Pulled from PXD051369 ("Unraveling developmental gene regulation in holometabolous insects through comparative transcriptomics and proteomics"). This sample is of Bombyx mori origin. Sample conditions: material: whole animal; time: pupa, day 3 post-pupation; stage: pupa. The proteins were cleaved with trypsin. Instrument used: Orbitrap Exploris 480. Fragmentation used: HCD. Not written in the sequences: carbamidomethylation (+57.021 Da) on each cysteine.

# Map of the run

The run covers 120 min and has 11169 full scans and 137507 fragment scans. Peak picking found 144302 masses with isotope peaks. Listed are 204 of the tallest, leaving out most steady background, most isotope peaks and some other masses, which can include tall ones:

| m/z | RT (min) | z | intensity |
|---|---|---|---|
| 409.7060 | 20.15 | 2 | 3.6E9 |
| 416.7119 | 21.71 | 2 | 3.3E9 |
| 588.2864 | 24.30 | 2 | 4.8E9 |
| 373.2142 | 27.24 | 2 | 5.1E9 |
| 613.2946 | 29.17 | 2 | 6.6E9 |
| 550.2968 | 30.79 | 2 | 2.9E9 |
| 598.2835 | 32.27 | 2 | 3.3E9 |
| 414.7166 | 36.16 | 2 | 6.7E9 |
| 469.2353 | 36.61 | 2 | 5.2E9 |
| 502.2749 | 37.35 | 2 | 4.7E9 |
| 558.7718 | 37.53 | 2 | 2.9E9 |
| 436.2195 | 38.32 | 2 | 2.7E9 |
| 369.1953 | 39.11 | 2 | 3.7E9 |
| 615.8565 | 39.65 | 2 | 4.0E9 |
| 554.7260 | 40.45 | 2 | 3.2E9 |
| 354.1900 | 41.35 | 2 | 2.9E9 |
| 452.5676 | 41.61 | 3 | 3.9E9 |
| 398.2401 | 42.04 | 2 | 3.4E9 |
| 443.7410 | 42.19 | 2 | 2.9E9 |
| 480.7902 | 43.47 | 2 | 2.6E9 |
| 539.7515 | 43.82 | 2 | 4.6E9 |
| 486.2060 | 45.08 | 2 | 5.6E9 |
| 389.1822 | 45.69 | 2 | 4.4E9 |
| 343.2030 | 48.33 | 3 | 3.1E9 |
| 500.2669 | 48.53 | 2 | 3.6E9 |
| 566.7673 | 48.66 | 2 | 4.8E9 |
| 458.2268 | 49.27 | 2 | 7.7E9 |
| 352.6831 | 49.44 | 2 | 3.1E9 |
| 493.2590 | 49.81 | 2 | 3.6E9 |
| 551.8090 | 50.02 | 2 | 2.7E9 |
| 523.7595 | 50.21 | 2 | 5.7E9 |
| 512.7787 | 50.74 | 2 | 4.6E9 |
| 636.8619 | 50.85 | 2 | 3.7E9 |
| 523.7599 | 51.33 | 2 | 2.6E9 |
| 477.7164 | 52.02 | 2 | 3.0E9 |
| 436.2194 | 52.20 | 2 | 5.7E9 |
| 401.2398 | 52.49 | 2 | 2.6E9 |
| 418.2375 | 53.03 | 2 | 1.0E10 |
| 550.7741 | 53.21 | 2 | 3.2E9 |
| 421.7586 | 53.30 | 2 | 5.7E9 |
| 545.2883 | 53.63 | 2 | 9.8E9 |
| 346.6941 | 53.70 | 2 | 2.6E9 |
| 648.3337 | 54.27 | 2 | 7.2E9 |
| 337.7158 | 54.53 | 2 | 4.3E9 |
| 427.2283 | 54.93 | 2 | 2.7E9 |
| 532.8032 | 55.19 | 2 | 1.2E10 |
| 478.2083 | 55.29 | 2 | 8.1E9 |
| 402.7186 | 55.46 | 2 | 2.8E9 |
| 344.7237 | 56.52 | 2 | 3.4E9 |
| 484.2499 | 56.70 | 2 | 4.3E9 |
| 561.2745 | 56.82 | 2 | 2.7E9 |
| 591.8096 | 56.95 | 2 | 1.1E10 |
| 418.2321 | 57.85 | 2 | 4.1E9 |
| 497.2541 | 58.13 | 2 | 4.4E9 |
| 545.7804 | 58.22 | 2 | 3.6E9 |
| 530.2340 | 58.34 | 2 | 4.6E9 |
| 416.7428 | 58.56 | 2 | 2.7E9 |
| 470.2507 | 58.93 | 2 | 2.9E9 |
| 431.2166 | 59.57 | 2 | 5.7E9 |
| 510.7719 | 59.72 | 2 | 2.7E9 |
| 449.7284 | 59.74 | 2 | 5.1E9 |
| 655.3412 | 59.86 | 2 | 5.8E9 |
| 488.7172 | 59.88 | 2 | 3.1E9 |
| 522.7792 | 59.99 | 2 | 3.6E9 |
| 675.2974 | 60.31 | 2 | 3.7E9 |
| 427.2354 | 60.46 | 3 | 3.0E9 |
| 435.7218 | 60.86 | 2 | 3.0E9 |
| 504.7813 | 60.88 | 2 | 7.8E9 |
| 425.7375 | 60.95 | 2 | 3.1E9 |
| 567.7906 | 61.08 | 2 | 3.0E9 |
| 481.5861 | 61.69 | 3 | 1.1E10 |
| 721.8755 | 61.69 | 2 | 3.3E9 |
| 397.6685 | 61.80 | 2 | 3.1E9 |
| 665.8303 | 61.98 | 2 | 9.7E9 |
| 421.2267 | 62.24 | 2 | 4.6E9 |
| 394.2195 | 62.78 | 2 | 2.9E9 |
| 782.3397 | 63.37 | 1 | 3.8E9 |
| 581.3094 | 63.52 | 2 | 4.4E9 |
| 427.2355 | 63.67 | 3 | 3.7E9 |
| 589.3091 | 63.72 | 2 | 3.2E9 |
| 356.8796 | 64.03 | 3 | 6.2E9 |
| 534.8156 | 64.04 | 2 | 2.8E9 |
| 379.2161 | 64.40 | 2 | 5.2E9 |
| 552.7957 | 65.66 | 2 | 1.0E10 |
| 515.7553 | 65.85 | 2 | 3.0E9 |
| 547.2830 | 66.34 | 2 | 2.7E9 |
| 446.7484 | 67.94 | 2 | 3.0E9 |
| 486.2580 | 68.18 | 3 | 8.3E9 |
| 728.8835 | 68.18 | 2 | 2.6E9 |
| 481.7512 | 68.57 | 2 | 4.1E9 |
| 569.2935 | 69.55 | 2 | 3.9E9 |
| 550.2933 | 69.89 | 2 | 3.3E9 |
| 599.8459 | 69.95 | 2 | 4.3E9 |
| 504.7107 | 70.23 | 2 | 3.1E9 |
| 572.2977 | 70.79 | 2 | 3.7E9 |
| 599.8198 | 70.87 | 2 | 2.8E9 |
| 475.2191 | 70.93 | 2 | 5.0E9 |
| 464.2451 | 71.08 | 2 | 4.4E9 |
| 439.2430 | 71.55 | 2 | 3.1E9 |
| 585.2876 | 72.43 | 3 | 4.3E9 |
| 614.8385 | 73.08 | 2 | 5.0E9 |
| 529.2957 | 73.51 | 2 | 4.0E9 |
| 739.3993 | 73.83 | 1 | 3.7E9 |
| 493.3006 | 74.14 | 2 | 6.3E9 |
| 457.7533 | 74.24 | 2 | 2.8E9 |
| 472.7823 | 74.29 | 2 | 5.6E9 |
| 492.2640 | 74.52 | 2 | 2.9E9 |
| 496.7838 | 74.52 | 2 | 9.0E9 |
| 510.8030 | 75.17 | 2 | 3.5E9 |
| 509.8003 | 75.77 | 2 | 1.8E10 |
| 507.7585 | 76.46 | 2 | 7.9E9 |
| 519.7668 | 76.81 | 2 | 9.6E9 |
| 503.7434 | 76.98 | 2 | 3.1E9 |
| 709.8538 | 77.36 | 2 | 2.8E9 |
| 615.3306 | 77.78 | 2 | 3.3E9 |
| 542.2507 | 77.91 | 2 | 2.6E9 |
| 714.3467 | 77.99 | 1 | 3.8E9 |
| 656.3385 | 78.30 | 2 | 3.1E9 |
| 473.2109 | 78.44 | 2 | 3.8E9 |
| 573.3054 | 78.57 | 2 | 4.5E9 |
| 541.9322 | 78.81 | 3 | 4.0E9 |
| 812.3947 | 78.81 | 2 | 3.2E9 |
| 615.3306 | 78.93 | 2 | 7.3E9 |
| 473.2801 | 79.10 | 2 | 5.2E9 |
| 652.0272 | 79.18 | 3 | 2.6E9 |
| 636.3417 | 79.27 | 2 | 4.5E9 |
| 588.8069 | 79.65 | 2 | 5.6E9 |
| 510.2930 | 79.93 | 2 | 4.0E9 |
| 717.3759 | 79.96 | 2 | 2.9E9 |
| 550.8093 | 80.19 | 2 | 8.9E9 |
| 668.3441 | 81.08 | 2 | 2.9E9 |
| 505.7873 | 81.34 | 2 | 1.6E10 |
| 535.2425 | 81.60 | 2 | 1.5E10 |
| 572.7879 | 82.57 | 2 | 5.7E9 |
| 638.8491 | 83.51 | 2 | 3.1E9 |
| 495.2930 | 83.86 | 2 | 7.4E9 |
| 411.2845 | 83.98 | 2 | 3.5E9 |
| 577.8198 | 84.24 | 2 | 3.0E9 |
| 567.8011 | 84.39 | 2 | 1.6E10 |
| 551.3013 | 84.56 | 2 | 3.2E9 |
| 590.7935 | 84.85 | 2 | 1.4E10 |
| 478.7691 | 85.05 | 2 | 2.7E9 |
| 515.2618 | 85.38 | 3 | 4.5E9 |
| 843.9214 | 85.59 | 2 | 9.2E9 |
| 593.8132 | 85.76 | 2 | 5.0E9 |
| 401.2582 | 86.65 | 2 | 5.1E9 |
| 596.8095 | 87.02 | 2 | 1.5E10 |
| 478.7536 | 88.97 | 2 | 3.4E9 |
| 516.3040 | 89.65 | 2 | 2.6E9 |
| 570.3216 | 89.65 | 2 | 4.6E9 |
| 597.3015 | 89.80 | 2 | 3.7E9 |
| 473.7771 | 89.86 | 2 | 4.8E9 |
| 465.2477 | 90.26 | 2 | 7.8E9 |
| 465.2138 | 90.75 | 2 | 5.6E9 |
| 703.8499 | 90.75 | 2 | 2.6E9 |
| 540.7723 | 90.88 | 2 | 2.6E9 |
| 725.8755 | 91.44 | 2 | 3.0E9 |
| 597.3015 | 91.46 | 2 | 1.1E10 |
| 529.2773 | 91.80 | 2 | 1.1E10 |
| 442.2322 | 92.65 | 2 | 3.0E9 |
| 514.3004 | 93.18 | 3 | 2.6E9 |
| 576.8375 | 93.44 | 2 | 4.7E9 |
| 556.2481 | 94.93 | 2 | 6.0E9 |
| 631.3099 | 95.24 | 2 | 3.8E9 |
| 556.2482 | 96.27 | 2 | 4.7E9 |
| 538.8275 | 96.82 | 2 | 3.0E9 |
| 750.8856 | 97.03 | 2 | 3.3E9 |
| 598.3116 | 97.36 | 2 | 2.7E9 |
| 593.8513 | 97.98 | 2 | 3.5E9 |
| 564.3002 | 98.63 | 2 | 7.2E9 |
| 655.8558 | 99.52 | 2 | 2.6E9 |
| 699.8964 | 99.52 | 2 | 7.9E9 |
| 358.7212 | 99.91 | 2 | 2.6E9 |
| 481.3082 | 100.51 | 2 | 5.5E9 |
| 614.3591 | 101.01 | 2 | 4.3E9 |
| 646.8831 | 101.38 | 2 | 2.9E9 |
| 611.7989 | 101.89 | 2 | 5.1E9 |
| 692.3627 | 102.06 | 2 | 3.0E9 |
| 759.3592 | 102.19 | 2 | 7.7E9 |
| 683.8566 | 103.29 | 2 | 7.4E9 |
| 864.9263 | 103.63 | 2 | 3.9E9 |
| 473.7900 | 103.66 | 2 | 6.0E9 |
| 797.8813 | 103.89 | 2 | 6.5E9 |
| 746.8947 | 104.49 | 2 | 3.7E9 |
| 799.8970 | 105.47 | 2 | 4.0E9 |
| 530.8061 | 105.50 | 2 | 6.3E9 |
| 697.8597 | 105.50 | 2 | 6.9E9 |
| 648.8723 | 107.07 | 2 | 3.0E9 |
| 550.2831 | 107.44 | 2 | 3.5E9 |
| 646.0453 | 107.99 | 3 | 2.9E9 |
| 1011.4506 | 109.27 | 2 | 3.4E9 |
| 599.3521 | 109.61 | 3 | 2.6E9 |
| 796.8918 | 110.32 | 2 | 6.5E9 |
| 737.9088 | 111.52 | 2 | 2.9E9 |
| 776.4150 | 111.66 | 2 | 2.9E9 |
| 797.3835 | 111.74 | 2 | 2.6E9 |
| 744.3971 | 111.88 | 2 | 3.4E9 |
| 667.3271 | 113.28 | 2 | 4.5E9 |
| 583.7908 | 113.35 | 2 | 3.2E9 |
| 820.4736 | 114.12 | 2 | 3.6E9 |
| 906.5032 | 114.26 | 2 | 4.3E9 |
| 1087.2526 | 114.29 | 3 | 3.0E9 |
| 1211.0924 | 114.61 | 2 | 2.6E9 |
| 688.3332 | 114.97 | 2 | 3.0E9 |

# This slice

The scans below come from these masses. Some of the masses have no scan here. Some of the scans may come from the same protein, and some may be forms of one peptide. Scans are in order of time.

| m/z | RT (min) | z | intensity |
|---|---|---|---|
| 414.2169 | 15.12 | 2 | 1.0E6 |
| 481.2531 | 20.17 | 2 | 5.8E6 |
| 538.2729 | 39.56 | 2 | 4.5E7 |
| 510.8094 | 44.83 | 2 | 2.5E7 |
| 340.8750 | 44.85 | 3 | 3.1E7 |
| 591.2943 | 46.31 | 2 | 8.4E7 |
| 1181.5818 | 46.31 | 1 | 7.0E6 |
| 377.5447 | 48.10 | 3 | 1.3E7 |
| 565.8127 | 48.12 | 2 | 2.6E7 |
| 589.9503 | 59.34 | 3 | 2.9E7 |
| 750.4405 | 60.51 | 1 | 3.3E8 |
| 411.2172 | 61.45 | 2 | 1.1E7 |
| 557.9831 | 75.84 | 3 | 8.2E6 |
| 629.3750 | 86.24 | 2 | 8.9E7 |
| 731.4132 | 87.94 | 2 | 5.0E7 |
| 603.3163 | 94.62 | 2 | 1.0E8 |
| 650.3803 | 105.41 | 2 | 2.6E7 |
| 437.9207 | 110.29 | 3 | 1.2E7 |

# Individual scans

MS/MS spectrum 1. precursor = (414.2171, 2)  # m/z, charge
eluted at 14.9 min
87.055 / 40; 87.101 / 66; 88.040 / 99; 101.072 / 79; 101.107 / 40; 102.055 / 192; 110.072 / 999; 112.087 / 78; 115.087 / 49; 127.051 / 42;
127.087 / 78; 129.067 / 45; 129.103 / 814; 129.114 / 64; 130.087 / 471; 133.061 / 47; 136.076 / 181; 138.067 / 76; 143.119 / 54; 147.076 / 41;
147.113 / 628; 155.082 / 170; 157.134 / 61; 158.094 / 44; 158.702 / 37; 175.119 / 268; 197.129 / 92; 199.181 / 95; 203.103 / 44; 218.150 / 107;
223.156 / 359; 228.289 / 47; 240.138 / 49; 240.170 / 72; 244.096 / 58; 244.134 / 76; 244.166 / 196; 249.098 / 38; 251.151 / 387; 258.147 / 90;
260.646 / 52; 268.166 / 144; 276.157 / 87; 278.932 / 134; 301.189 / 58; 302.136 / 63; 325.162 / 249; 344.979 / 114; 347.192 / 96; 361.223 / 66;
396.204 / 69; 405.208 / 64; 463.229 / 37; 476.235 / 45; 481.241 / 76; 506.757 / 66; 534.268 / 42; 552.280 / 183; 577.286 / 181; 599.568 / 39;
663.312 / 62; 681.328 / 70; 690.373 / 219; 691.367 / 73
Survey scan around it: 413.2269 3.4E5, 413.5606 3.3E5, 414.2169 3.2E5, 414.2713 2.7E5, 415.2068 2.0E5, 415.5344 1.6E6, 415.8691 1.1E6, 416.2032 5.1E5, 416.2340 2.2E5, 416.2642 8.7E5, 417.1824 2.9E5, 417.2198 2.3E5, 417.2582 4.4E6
Shortlist:
* HLTEAEK 0.99
Source protein: Uncharacterized protein (A0A8R1WKH8)
Annotated peaks: immonium K (101.107), immonium E (102.055), immonium H (110.072), y1-18 (129.103), y1-17 (130.087), y1 (147.113), a2 (223.156), b2 (251.151), y2-18 (258.147), y2 (276.157), internal TEA (302.136), y3 (347.192), precursor-18^2+ (405.208), b4-18 (463.229), y4 (476.235), b4 (481.241), b5-18 (534.268), b5 (552.280), y5 (577.286), b6-18 (663.312), b6 (681.328), y6 (690.373)

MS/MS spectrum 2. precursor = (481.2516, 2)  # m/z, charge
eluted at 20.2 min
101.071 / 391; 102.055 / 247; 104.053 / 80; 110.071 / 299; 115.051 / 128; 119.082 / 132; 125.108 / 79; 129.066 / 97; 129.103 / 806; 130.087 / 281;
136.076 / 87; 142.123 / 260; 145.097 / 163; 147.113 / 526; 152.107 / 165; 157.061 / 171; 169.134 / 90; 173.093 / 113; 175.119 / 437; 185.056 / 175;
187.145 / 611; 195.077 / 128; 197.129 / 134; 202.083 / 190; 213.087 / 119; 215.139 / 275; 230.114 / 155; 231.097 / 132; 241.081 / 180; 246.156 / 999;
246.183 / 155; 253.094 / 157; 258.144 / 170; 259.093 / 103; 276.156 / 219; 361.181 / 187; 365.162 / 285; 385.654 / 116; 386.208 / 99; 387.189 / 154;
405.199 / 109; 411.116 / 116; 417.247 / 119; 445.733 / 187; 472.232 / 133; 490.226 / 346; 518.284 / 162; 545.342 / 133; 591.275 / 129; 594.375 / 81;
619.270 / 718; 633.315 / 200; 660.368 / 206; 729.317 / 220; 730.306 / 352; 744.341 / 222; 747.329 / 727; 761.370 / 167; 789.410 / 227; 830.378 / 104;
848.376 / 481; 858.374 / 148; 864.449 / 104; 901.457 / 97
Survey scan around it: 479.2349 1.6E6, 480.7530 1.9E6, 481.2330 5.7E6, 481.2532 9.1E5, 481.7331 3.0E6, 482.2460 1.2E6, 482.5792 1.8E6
Shortlist:
* ATEDKLER 0.90
Source protein: Uncharacterized protein (A0A8R1WKH8)
Annotated peaks: immonium E (102.055), a2 (145.097), b2 (173.093), y1 (175.119), y6-18^2+ (386.208), y3 (417.247), y7^2+ (445.733), y4 (545.342), y5 (660.368), y6 (789.410)
Probable co-eluting peptide: LTQEEDAR (2+), giving b2 (215.139), y2 (246.156), y3 (361.181), y4 (490.226), y5 (619.270), y6 (747.329), y7 (848.376)

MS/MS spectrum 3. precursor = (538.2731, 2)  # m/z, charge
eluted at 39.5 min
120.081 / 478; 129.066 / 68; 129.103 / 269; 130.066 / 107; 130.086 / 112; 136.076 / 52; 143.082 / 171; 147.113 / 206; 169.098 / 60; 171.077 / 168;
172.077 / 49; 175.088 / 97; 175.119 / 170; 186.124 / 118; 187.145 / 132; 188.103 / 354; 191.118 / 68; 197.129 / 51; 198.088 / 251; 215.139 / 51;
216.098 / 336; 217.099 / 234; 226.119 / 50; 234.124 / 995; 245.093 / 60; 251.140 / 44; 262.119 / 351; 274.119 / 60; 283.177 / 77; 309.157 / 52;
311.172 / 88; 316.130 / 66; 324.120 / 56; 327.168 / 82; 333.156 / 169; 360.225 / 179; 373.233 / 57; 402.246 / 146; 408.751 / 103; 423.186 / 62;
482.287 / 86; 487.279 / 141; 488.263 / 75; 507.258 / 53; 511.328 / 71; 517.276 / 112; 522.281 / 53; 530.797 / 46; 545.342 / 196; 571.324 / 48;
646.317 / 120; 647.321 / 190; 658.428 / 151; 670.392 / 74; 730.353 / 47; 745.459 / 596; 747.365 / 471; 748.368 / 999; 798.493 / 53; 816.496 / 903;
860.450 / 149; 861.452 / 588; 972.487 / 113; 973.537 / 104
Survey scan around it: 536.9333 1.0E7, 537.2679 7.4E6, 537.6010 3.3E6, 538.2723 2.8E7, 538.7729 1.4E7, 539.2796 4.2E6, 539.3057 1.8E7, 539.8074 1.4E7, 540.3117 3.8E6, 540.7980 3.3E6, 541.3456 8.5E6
Shortlist:
* NTITEDNLR 0.99
Source protein: Uncharacterized protein (A0A8R1WKH8)
Annotated peaks: y1 (175.119), a2 (188.103), b2-18 (198.088), b2 (216.098), b3-18 (311.172), y3 (402.246), y4 (517.276), y5 (646.317), y6 (747.365), y7 (860.450)

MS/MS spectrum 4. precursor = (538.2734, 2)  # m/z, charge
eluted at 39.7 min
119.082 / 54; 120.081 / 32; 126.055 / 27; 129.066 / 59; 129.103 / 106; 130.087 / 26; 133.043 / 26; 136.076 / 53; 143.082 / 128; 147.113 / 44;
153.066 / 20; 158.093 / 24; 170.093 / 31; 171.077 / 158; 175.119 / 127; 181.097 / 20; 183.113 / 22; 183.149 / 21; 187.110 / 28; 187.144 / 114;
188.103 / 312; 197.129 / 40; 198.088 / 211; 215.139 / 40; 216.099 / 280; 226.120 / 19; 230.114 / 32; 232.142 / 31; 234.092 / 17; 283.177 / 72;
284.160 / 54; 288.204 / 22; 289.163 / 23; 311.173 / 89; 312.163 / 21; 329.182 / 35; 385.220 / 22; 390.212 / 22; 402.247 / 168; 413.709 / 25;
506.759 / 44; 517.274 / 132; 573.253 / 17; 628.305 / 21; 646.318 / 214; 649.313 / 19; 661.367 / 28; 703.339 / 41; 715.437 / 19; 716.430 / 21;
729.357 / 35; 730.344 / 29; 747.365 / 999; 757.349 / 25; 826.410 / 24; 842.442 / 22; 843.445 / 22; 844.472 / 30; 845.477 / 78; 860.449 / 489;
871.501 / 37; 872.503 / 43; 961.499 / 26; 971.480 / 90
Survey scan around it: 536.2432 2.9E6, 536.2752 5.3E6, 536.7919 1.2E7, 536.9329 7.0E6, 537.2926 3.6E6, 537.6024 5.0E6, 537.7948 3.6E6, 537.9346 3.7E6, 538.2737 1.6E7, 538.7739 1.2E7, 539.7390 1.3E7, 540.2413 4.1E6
The same precursor as scan 3 and at about the same time. Recurring here: that scan's b2, y1, y3, y4, y5, y6 and y7.
Shortlist:
* NTITEDNLR 0.99
Source protein: Uncharacterized protein (A0A8R1WKH8)
Annotated peaks: y1-17 (158.093), y1 (175.119), internal TI-28 (187.144), a2 (188.103), internal TI-18 (197.129), b2-18 (198.088), internal TI (215.139), b2 (216.099), y2 (288.204), b3-18 (311.173), b3 (329.182), y3-17 (385.220), y3 (402.247), y4 (517.274), y5-18 (628.305), y5 (646.318), y6-18 (729.357), y6-17 (730.344), y6 (747.365), y7-18 (842.442), y7-18 iso1 (843.445), y7 (860.449), y8 (961.499)

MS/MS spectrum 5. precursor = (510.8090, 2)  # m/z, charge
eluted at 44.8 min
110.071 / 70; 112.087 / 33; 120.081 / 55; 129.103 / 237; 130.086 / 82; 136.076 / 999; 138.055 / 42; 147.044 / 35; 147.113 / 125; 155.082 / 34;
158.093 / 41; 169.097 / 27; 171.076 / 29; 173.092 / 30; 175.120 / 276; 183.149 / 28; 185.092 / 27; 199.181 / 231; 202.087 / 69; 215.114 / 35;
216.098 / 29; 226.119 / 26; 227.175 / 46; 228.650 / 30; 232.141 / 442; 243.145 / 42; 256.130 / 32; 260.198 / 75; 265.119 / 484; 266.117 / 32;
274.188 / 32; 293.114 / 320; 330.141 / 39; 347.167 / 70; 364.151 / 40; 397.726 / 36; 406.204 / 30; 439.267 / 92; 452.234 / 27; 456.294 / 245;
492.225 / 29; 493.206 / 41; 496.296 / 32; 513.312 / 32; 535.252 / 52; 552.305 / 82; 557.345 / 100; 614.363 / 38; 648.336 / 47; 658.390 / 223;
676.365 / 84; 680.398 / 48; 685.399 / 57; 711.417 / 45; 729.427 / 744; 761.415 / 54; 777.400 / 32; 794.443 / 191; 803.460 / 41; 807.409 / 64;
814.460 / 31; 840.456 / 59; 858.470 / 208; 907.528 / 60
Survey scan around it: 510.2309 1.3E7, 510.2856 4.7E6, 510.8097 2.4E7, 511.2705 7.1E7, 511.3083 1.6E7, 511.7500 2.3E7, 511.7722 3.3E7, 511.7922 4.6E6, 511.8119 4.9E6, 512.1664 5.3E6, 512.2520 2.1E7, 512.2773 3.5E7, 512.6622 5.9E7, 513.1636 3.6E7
Shortlist:
* LLNKYELK 0.99
Source protein: Uncharacterized protein (A0A8R1WKH8)
Annotated peaks: y1-18 (129.103), y1-17 (130.086), immonium Y (136.076), y1 (147.113), a2 (199.181), b2 (227.175), y2 (260.198), y6^2+ (397.726), internal NKYE (535.252), y4 (552.305), b5-18 (614.363), y5 (680.398), b6 (761.415), y6 (794.443), y7 (907.528)

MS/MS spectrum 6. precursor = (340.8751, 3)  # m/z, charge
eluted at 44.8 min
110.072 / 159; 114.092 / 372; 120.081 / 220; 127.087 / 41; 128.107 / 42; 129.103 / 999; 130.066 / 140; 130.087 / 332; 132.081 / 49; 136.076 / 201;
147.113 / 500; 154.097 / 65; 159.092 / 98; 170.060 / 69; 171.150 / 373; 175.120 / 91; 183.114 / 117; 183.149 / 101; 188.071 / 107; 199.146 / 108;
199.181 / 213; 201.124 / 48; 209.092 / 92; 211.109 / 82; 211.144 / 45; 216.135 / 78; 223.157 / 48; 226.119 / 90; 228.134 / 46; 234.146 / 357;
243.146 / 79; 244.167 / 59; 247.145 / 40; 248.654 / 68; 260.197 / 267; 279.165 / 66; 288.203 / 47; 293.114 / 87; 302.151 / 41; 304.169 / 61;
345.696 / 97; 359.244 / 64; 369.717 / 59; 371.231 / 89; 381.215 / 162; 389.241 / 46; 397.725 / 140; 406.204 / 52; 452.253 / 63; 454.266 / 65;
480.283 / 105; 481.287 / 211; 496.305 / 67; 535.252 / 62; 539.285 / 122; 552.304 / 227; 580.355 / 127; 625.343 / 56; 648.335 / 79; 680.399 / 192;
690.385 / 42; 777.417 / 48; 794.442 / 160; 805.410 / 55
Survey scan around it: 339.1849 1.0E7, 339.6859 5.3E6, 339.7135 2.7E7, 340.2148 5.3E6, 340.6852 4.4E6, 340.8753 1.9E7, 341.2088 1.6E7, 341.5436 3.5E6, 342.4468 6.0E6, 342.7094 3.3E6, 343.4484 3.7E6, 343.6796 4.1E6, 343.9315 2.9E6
Same neutral mass as scan 5, in a different charge state and at about the same time. The peaks in common include that scan's y1, y2, y4, y5, y6 and y6^2+.
Shortlist:
* LLNKYELK 0.99
Source protein: Uncharacterized protein (A0A8R1WKH8)
Annotated peaks: y1-18 (129.103), y1-17 (130.087), immonium Y (136.076), y1 (147.113), a2 (199.181), y2 (260.197), y3-18 (371.231), b6^2+ (381.215), y3 (389.241), y6^2+ (397.725), y7^2+ (454.266), internal NKYE (535.252), y4 (552.304), y5 (680.399), y6-17 (777.417), y6 (794.442)

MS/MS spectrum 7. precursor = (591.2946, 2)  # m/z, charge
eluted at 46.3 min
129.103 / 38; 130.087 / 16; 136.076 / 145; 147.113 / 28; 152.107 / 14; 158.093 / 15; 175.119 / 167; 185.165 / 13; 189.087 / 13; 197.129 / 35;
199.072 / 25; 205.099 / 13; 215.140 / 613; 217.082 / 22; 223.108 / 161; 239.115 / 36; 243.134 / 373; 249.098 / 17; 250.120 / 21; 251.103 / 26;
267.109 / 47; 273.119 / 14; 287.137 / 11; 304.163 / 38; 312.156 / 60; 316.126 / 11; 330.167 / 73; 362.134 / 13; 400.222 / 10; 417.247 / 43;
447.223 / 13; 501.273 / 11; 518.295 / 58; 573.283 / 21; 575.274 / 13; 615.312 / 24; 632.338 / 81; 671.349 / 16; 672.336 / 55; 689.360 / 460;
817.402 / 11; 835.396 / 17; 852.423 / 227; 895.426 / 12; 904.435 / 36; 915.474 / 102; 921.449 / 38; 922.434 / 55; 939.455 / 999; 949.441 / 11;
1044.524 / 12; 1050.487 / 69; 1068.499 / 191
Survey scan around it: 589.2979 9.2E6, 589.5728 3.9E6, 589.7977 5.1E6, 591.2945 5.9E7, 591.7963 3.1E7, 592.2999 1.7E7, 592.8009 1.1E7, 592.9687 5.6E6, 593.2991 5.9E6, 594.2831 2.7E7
Shortlist:
* LESYGNTLER 0.99
Source protein: Uncharacterized protein (A0A8R1WKH8)
Annotated peaks: immonium Y (136.076), y1-17 (158.093), y1 (175.119), internal ES-28 (189.087), internal ES-18 (199.072), a2 (215.140), internal ES (217.082), internal SY-28 (223.108), b2 (243.134), internal SY (251.103), internal GNT (273.119), y2-17 (287.137), y2 (304.163), b3-18 (312.156), b3 (330.167), y3-17 (400.222), y3 (417.247), y4-17 (501.273), y4 (518.295), y5-17 (615.312), y5 (632.338), y6-18 (671.349), y6-17 (672.336), y6 (689.360), y7-17 (835.396), y7 (852.423), y8-18 (921.449), y8-17 (922.434), y8 (939.455), y9-18 (1050.487), y9 (1068.499)

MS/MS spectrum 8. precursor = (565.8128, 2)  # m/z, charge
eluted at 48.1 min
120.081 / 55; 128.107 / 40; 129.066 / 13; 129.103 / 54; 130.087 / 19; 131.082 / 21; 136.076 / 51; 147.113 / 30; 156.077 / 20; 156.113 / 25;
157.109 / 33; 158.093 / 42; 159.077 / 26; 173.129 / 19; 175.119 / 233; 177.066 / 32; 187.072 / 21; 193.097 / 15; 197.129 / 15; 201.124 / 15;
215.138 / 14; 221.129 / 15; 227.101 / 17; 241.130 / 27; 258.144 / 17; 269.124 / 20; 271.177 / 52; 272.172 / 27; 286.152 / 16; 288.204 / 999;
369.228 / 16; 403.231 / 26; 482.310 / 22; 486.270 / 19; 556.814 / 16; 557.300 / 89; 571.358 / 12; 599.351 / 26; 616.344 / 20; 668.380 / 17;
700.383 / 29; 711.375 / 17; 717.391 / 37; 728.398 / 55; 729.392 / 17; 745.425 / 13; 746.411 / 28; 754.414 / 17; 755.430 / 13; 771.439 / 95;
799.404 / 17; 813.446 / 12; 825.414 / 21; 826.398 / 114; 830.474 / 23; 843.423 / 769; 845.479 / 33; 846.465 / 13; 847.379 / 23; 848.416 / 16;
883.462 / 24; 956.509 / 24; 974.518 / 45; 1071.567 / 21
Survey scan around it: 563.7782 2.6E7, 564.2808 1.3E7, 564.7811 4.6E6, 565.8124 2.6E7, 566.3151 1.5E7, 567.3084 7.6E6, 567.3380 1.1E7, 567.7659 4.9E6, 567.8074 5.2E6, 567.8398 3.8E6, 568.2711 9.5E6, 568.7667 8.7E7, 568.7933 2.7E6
Shortlist:
* REVTIEDIR 0.99
Source protein: Uncharacterized protein (A0A8R1WKH8)
Annotated peaks: y1-18 (157.109), y1-17 (158.093), internal VT-28 (173.129), y1 (175.119), internal TI-18 (197.129), internal VT (201.124), internal TI (215.138), b2-17 (269.124), y2-17 (271.177), b2 (286.152), y2 (288.204), y3 (403.231), b4 (486.270), precursor-17^2+ (557.300), a5 (571.358), b5 (599.351), b6-17 (711.375), b6 (728.398), y6 (746.411), b7-18 (825.414), b7-17 (826.398), b7 (843.423), y7 (845.479), b8 (956.509), y8 (974.518)

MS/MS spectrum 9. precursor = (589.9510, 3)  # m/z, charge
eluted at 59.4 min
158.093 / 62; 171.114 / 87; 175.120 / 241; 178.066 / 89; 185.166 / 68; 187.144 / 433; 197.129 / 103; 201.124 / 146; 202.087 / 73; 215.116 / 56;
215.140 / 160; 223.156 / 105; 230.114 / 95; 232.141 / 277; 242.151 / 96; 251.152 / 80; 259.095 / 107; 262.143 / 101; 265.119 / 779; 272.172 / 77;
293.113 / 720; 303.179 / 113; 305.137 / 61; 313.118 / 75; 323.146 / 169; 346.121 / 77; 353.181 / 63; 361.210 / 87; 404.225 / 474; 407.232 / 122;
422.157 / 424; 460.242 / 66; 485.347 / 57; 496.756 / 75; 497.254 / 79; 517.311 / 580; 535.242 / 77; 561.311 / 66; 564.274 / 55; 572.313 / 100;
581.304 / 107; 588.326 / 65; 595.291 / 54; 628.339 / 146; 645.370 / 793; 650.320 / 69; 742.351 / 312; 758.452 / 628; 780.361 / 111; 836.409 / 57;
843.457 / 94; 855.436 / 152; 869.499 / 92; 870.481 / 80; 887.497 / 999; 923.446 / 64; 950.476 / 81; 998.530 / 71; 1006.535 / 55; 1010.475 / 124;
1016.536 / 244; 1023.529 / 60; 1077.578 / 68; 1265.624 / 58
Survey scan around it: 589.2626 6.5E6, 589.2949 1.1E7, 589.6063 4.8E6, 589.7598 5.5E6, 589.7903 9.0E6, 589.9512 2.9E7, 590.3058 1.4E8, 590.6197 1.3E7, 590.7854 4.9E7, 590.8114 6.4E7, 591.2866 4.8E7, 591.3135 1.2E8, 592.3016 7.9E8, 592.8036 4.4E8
Shortlist:
* TLCQGMAYDENPLKK 0.60
Source protein: Uncharacterized protein (A0A8R1WKH8), if the peptide is right
Annotated peaks: a2 (187.144), b2-18 (197.129), b2 (215.140), y4 (485.347), y7 (843.457), y8 (1006.535), y9 (1077.578), y11 (1265.624)
Probable co-eluting peptide: YEELQITAGR (2+), giving y1 (175.120), y2 (232.141), b2 (293.113), y3 (303.179), y4 (404.225), b3 (422.157), y5 (517.311), b4 (535.242), y6 (645.370), y7 (758.452), y8 (887.497), y9 (1016.536)

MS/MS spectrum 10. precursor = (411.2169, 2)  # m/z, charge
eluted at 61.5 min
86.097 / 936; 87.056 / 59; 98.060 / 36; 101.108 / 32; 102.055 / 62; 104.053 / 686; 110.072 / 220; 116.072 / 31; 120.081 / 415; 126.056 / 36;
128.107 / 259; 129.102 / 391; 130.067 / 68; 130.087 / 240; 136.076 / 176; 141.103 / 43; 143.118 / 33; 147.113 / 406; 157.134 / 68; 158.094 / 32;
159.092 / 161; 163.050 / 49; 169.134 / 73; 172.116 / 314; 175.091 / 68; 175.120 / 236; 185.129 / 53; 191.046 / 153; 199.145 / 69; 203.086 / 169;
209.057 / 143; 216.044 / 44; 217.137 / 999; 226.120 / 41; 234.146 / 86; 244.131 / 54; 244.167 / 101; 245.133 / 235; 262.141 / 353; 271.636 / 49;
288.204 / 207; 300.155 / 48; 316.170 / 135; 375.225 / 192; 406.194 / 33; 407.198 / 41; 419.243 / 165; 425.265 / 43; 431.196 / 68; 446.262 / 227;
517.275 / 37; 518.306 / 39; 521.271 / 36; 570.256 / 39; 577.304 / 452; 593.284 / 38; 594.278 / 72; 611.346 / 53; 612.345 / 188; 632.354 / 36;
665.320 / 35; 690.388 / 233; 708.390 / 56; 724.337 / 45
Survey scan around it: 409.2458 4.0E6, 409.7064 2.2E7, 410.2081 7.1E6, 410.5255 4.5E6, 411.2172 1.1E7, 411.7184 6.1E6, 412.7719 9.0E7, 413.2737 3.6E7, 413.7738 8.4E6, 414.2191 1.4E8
Shortlist:
* MLMALDK 0.99
Source protein: Uncharacterized protein (A0A8R1WKH8)
Annotated peaks: immonium L/I (86.097), immonium K (101.108), immonium M (104.053), y1-18 (129.102), y1-17 (130.087), y1 (147.113), internal AL-28 (157.134), internal MA-28 (175.091), internal AL (185.129), internal MA (203.086), a2 (217.137), y2-18 (244.131), b2 (245.133), y2 (262.141), internal ALD (300.155), internal LMA (316.170), y3 (375.225), internal MALD (431.196), y4 (446.262), y5 (577.304), y6 (690.388)

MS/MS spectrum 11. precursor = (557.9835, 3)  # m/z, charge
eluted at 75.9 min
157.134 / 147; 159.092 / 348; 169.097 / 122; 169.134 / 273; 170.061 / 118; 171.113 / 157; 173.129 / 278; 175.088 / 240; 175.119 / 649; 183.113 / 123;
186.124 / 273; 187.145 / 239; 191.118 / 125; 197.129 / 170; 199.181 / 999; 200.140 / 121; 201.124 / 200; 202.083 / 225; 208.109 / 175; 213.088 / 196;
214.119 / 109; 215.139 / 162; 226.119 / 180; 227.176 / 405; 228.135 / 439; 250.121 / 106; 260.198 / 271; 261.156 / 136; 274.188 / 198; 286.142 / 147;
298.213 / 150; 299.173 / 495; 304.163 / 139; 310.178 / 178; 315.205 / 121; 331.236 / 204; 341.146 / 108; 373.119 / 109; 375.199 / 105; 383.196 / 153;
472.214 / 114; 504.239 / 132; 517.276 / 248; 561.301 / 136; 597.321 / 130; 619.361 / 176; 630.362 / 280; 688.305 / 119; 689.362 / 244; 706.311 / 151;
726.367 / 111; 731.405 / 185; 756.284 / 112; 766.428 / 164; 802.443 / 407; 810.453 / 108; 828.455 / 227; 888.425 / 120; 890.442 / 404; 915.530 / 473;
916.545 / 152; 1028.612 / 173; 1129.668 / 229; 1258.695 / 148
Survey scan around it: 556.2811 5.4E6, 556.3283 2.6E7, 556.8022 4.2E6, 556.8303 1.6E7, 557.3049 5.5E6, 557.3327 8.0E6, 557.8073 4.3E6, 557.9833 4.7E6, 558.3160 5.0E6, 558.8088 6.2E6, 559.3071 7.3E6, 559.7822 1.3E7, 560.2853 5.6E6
Shortlist:
* LSNVETILLQKEER 0.99
Source protein: Uncharacterized protein (A0A8R1WKH8)
Annotated peaks: a2 (173.129), y1 (175.119), b2-18 (183.113), b2 (201.124), y2 (304.163), y4 (561.301), y5 (689.362), y6 (802.443), y7 (915.530), y8 (1028.612), y9 (1129.668), y10 (1258.695)

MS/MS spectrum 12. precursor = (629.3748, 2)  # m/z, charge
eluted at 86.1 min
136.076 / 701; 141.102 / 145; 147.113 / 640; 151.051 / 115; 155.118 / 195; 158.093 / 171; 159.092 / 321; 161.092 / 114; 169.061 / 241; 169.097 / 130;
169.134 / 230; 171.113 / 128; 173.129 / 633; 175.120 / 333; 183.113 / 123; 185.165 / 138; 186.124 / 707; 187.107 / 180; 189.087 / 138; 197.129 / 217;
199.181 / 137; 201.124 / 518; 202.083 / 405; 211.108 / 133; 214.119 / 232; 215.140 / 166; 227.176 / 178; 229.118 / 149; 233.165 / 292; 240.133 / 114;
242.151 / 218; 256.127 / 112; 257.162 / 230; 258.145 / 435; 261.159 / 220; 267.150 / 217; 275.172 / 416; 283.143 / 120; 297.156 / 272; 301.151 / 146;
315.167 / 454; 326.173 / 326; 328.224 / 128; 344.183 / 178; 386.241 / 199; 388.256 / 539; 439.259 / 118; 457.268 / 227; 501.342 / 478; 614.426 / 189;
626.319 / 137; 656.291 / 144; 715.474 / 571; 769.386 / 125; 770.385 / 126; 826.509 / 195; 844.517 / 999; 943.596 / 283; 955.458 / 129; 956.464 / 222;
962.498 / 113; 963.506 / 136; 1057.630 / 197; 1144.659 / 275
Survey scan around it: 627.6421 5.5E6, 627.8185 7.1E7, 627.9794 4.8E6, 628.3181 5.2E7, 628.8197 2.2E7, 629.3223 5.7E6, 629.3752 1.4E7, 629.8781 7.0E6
Against scan 11, this peptide measures about 414.19 Da lighter. The peaks in common include that scan's b2. Moved by the same mass: scan 11's y4 to 147.113 (y1 here), y5 to 275.172 (y2 here), y6 to 388.256 (y3 here), y7 to 501.342 (y4 here), y8 to 614.426 (y5 here).
Shortlist:
* LSNVETILLQK 0.99
Source protein: Uncharacterized protein (A0A8R1WKH8)
Annotated peaks: y1 (147.113), a2 (173.129), b2-18 (183.113), internal NV-28 (186.124), internal TI-18 (197.129), internal IL-28 (199.181), b2 (201.124), internal SN (202.083), internal VE-18 (211.108), internal NV (214.119), internal TI (215.140), internal IL (227.176), internal VE (229.118), internal LQ (242.151), y2-18 (257.162), y2-17 (258.145), y2 (275.172), internal SNV-18 (283.143), b3-18 (297.156), internal SNV (301.151), b3 (315.167), internal ETI-18 (326.173), internal TIL (328.224), internal ETI (344.183), y3 (388.256), internal ETIL (457.268), y4 (501.342), y5 (614.426), b6-18 (626.319), y6 (715.474), y7-18 (826.509), y7 (844.517), y9 (1057.630), y10 (1144.659)

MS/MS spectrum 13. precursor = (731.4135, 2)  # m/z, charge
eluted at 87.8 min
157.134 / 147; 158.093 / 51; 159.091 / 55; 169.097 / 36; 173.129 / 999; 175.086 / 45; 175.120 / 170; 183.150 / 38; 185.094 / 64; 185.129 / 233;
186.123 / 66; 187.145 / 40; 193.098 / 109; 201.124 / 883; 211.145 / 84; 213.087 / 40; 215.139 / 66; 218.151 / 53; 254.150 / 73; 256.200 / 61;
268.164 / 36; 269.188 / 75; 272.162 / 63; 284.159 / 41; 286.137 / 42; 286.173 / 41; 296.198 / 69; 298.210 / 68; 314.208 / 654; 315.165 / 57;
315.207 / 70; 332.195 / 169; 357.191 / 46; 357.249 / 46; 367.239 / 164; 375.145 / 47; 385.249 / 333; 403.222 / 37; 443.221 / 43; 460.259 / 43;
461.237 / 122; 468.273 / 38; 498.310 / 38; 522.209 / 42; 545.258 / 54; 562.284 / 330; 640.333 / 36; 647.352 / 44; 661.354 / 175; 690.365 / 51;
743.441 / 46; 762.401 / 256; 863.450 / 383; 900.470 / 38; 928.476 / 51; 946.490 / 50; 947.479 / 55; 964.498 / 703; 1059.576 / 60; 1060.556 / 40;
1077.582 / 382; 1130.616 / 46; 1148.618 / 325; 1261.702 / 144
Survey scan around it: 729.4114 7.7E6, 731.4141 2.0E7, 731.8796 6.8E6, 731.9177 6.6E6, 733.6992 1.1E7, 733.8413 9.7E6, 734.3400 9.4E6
Shortlist:
* SILALTTTVTENAK 0.99
Source protein: Uncharacterized protein (A0A8R1WKH8)
Annotated peaks: internal LA-28 (157.134), a2 (173.129), internal LA (185.129), internal LT-28 (187.145), b2 (201.124), internal LT (215.139), y2 (218.151), b3-18 (296.198), b3 (314.208), y3-17 (315.165), y3 (332.195), a4 (357.249), b4-18 (367.239), b4 (385.249), internal TTTV (403.222), y4 (461.237), y5-17 (545.258), y5 (562.284), y6 (661.354), y7 (762.401), y8 (863.450), y9-18 (946.490), y9-17 (947.479), y9 (964.498), y10-18 (1059.576), y10-17 (1060.556), y10 (1077.582), y11 (1148.618), y12 (1261.702)

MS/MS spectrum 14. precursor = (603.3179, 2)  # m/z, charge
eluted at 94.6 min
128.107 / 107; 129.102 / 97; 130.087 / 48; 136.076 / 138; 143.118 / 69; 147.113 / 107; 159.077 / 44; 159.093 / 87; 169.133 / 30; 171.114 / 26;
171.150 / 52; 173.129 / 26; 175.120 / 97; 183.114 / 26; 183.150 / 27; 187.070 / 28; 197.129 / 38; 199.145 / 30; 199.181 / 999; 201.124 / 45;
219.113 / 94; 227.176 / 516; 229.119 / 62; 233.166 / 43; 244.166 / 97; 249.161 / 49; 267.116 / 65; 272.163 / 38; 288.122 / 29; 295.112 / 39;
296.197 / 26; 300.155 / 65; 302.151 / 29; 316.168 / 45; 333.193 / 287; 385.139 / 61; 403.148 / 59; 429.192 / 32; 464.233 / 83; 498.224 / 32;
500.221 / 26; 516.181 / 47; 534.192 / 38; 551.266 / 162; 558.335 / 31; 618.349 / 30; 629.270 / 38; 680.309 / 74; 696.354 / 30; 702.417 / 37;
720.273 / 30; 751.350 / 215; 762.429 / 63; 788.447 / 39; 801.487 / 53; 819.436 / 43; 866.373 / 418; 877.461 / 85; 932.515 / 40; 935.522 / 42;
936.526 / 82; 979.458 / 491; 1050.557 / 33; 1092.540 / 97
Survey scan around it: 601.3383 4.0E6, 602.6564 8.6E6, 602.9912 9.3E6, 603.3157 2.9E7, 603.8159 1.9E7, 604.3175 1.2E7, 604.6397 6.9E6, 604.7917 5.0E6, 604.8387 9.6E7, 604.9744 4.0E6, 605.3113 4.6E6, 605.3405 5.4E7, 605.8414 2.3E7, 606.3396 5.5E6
Shortlist:
* ILIDAESMWK 0.99
Source protein: Uncharacterized protein (A0A8R1WKH8)
Annotated peaks: y1-18 (129.102), y1-17 (130.087), y1 (147.113), internal DA-28 (159.077), immonium W (159.093), internal DA (187.070), a2 (199.181), internal ID-28 (201.124), b2 (227.176), internal ID (229.119), internal AES (288.122), internal IDA (300.155), y2-17 (316.168), y2 (333.193), internal DAES (403.148), y3 (464.233), y4 (551.266), y5 (680.309), y6 (751.350), y7 (866.373), y8 (979.458), y9 (1092.540)

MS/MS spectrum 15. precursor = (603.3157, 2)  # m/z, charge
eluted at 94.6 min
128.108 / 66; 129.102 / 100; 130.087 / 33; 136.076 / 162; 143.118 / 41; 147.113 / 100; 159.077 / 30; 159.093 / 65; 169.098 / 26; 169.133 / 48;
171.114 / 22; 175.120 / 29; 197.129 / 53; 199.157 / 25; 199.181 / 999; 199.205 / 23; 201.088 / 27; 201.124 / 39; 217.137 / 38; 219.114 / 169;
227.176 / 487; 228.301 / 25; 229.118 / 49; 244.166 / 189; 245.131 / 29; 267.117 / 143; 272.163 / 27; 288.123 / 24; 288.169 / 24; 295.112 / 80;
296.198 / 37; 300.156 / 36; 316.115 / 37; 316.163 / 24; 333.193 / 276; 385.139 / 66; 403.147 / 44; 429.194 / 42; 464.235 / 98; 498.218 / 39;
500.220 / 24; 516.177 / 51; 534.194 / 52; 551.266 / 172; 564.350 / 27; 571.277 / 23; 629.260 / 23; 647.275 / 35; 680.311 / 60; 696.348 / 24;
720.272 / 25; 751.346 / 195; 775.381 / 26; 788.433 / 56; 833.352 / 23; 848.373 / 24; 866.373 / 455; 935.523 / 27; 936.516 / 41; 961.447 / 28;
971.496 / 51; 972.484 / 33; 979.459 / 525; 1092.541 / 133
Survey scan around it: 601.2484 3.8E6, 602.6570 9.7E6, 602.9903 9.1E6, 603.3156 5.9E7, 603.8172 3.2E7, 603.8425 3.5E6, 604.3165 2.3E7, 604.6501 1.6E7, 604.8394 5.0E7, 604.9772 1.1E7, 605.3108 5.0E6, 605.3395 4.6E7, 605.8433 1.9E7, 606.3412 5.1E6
The same precursor as scan 14 and at about the same time. The peaks in common include that scan's y2, y3, y4, y5, y6, y7, y8 and y9.
Shortlist:
* ILIDAESMWK 0.99
Source protein: Uncharacterized protein (A0A8R1WKH8)
Annotated peaks: y1-18 (129.102), y1-17 (130.087), y1 (147.113), immonium W (159.093), a2 (199.181), internal AE (201.088), internal ID-28 (201.124), b2 (227.176), internal ID (229.118), internal IDA (300.156), internal DAE (316.115), y2-17 (316.163), y2 (333.193), internal DAES (403.147), y3 (464.235), y4 (551.266), y5 (680.311), y6 (751.346), y7 (866.373), y8-18 (961.447), y8 (979.459), y9 (1092.541)

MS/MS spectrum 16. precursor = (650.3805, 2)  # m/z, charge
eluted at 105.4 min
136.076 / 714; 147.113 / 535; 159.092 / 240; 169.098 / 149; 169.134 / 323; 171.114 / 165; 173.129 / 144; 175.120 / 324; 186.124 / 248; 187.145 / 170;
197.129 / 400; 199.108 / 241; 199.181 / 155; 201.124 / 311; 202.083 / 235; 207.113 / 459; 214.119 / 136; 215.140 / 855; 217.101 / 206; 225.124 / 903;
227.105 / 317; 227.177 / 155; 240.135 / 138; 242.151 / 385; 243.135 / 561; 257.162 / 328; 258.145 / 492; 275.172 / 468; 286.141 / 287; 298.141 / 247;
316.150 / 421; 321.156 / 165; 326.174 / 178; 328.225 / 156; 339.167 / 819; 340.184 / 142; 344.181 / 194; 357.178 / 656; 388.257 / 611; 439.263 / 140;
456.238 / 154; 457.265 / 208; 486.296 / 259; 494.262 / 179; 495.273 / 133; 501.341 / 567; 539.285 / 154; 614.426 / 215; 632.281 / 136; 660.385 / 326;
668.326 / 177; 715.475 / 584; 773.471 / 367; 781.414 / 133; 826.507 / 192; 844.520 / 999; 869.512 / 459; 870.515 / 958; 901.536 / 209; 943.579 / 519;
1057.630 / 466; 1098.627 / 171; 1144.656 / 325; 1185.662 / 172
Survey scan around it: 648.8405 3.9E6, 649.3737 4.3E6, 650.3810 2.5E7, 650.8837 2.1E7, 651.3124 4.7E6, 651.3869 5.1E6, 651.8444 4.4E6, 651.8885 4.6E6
Against scan 12, this peptide measures about 42.01 Da heavier. Recurring here: scan 12's y2, y3, y4, y5, y6, y7, y9 and y10. Shifted by that mass: that scan's b2 to 243.135, b3 to 357.178.
Shortlist:
* (+42.01)-LSNVETILLQK 0.90
Source protein: Uncharacterized protein (A0A8R1WKH8)
Annotated peaks: y1 (147.113), internal NV-28 (186.124), internal IL-28 (199.181), internal SN (202.083), internal NV (214.119), a2 (215.140), b2-18 (225.124), internal IL (227.177), internal LQ (242.151), b2 (243.135), y2-18 (257.162), y2-17 (258.145), y2 (275.172), internal ETI-18 (326.174), internal TIL (328.225), b3-18 (339.167), internal ETI (344.181), b3 (357.178), y3 (388.257), internal ETIL (457.265), y4 (501.341), y5 (614.426), b6-18 (668.326), y6 (715.475), b7-18 (781.414), y7-18 (826.507), y7 (844.520), y8 (943.579), y9 (1057.630), y10 (1144.656)

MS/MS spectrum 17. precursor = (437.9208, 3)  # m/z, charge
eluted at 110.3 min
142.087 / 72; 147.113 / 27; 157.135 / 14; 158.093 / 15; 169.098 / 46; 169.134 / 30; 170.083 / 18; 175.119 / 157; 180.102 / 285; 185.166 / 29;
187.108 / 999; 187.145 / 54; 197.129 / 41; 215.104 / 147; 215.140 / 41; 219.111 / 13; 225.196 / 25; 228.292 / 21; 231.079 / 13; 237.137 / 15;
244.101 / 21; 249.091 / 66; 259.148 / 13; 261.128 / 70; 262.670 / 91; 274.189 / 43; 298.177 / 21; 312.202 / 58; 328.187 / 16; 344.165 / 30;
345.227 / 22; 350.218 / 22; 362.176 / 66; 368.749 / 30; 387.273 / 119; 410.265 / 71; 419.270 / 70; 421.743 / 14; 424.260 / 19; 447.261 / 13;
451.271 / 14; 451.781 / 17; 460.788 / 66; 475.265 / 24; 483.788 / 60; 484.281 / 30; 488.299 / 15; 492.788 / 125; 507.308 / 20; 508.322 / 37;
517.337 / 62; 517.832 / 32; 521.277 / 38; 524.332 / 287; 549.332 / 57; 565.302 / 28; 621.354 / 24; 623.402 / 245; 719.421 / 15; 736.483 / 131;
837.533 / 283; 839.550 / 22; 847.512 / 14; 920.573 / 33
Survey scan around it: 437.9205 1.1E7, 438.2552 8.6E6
Shortlist:
* DVLM(+15.99)TLVHLVR 0.99
Source protein: Uncharacterized protein (A0A8R1WKH8)
Annotated peaks: y1-17 (158.093), y1 (175.119), a2 (187.108), internal TL-28 (187.145), internal TL-18 (197.129), b2 (215.104), internal TL (215.140), internal M(+15.99)T-18 (231.079), internal VH (237.137), internal M(+15.99)T (249.091), internal LM(+15.99) (261.128), y4^2+ (262.670), y2 (274.189), y5^2+ (312.202), b3 (328.187), internal LM(+15.99)T-18 (344.165), internal LVH (350.218), internal LM(+15.99)T (362.176), y6^2+ (368.749), y3 (387.273), y7-18^2+ (410.265), y7^2+ (419.270), internal TLVH (451.271), y8-64^2+ (460.788), y8-18^2+ (483.788), y8^2+ (492.788), y4-17 (507.308), y4 (524.332), y9^2+ (549.332), y5 (623.402), y6 (736.483), y7 (837.533), y8-64 (920.573)

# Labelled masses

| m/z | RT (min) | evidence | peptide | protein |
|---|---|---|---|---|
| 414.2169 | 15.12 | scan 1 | HLTEAEK | Uncharacterized protein (A0A8R1WKH8) |
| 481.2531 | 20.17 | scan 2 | ATEDKLER | Uncharacterized protein (A0A8R1WKH8) |
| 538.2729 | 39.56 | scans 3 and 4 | NTITEDNLR | Uncharacterized protein (A0A8R1WKH8) |
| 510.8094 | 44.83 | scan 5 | LLNKYELK | Uncharacterized protein (A0A8R1WKH8) |
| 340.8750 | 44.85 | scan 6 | LLNKYELK | Uncharacterized protein (A0A8R1WKH8) |
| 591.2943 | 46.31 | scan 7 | LESYGNTLER | Uncharacterized protein (A0A8R1WKH8) |
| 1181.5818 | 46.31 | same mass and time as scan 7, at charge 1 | LESYGNTLER | Uncharacterized protein (A0A8R1WKH8) |
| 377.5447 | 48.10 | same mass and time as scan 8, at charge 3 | REVTIEDIR | Uncharacterized protein (A0A8R1WKH8) |
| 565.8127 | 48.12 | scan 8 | REVTIEDIR | Uncharacterized protein (A0A8R1WKH8) |
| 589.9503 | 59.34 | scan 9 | TLCQGMAYDENPLKK (uncertain) | Uncharacterized protein (A0A8R1WKH8), if the peptide is right |
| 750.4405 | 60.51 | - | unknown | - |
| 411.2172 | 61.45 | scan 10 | MLMALDK | Uncharacterized protein (A0A8R1WKH8) |
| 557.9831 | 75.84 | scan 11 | LSNVETILLQKEER | Uncharacterized protein (A0A8R1WKH8) |
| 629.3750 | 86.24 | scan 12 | LSNVETILLQK | Uncharacterized protein (A0A8R1WKH8) |
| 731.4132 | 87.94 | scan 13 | SILALTTTVTENAK | Uncharacterized protein (A0A8R1WKH8) |
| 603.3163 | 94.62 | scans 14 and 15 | ILIDAESMWK | Uncharacterized protein (A0A8R1WKH8) |
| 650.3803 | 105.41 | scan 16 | (+42.01)-LSNVETILLQK | Uncharacterized protein (A0A8R1WKH8) |
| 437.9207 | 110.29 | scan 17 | DVLM(+15.99)TLVHLVR | Uncharacterized protein (A0A8R1WKH8) |

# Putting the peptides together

- Scans 1, 2, 3, 4, 5, 6, 7, 8, 10, 11, 12, 13, 14, 15, 16 and 17: 12 peptides of Uncharacterized protein (A0A8R1WKH8). These scans cover residues 24-51, 66-72, 91-104, 122-135, 146-155, 176-184, 200-214 and 261-270 of its 549 residues. Scan 9 may belong here too.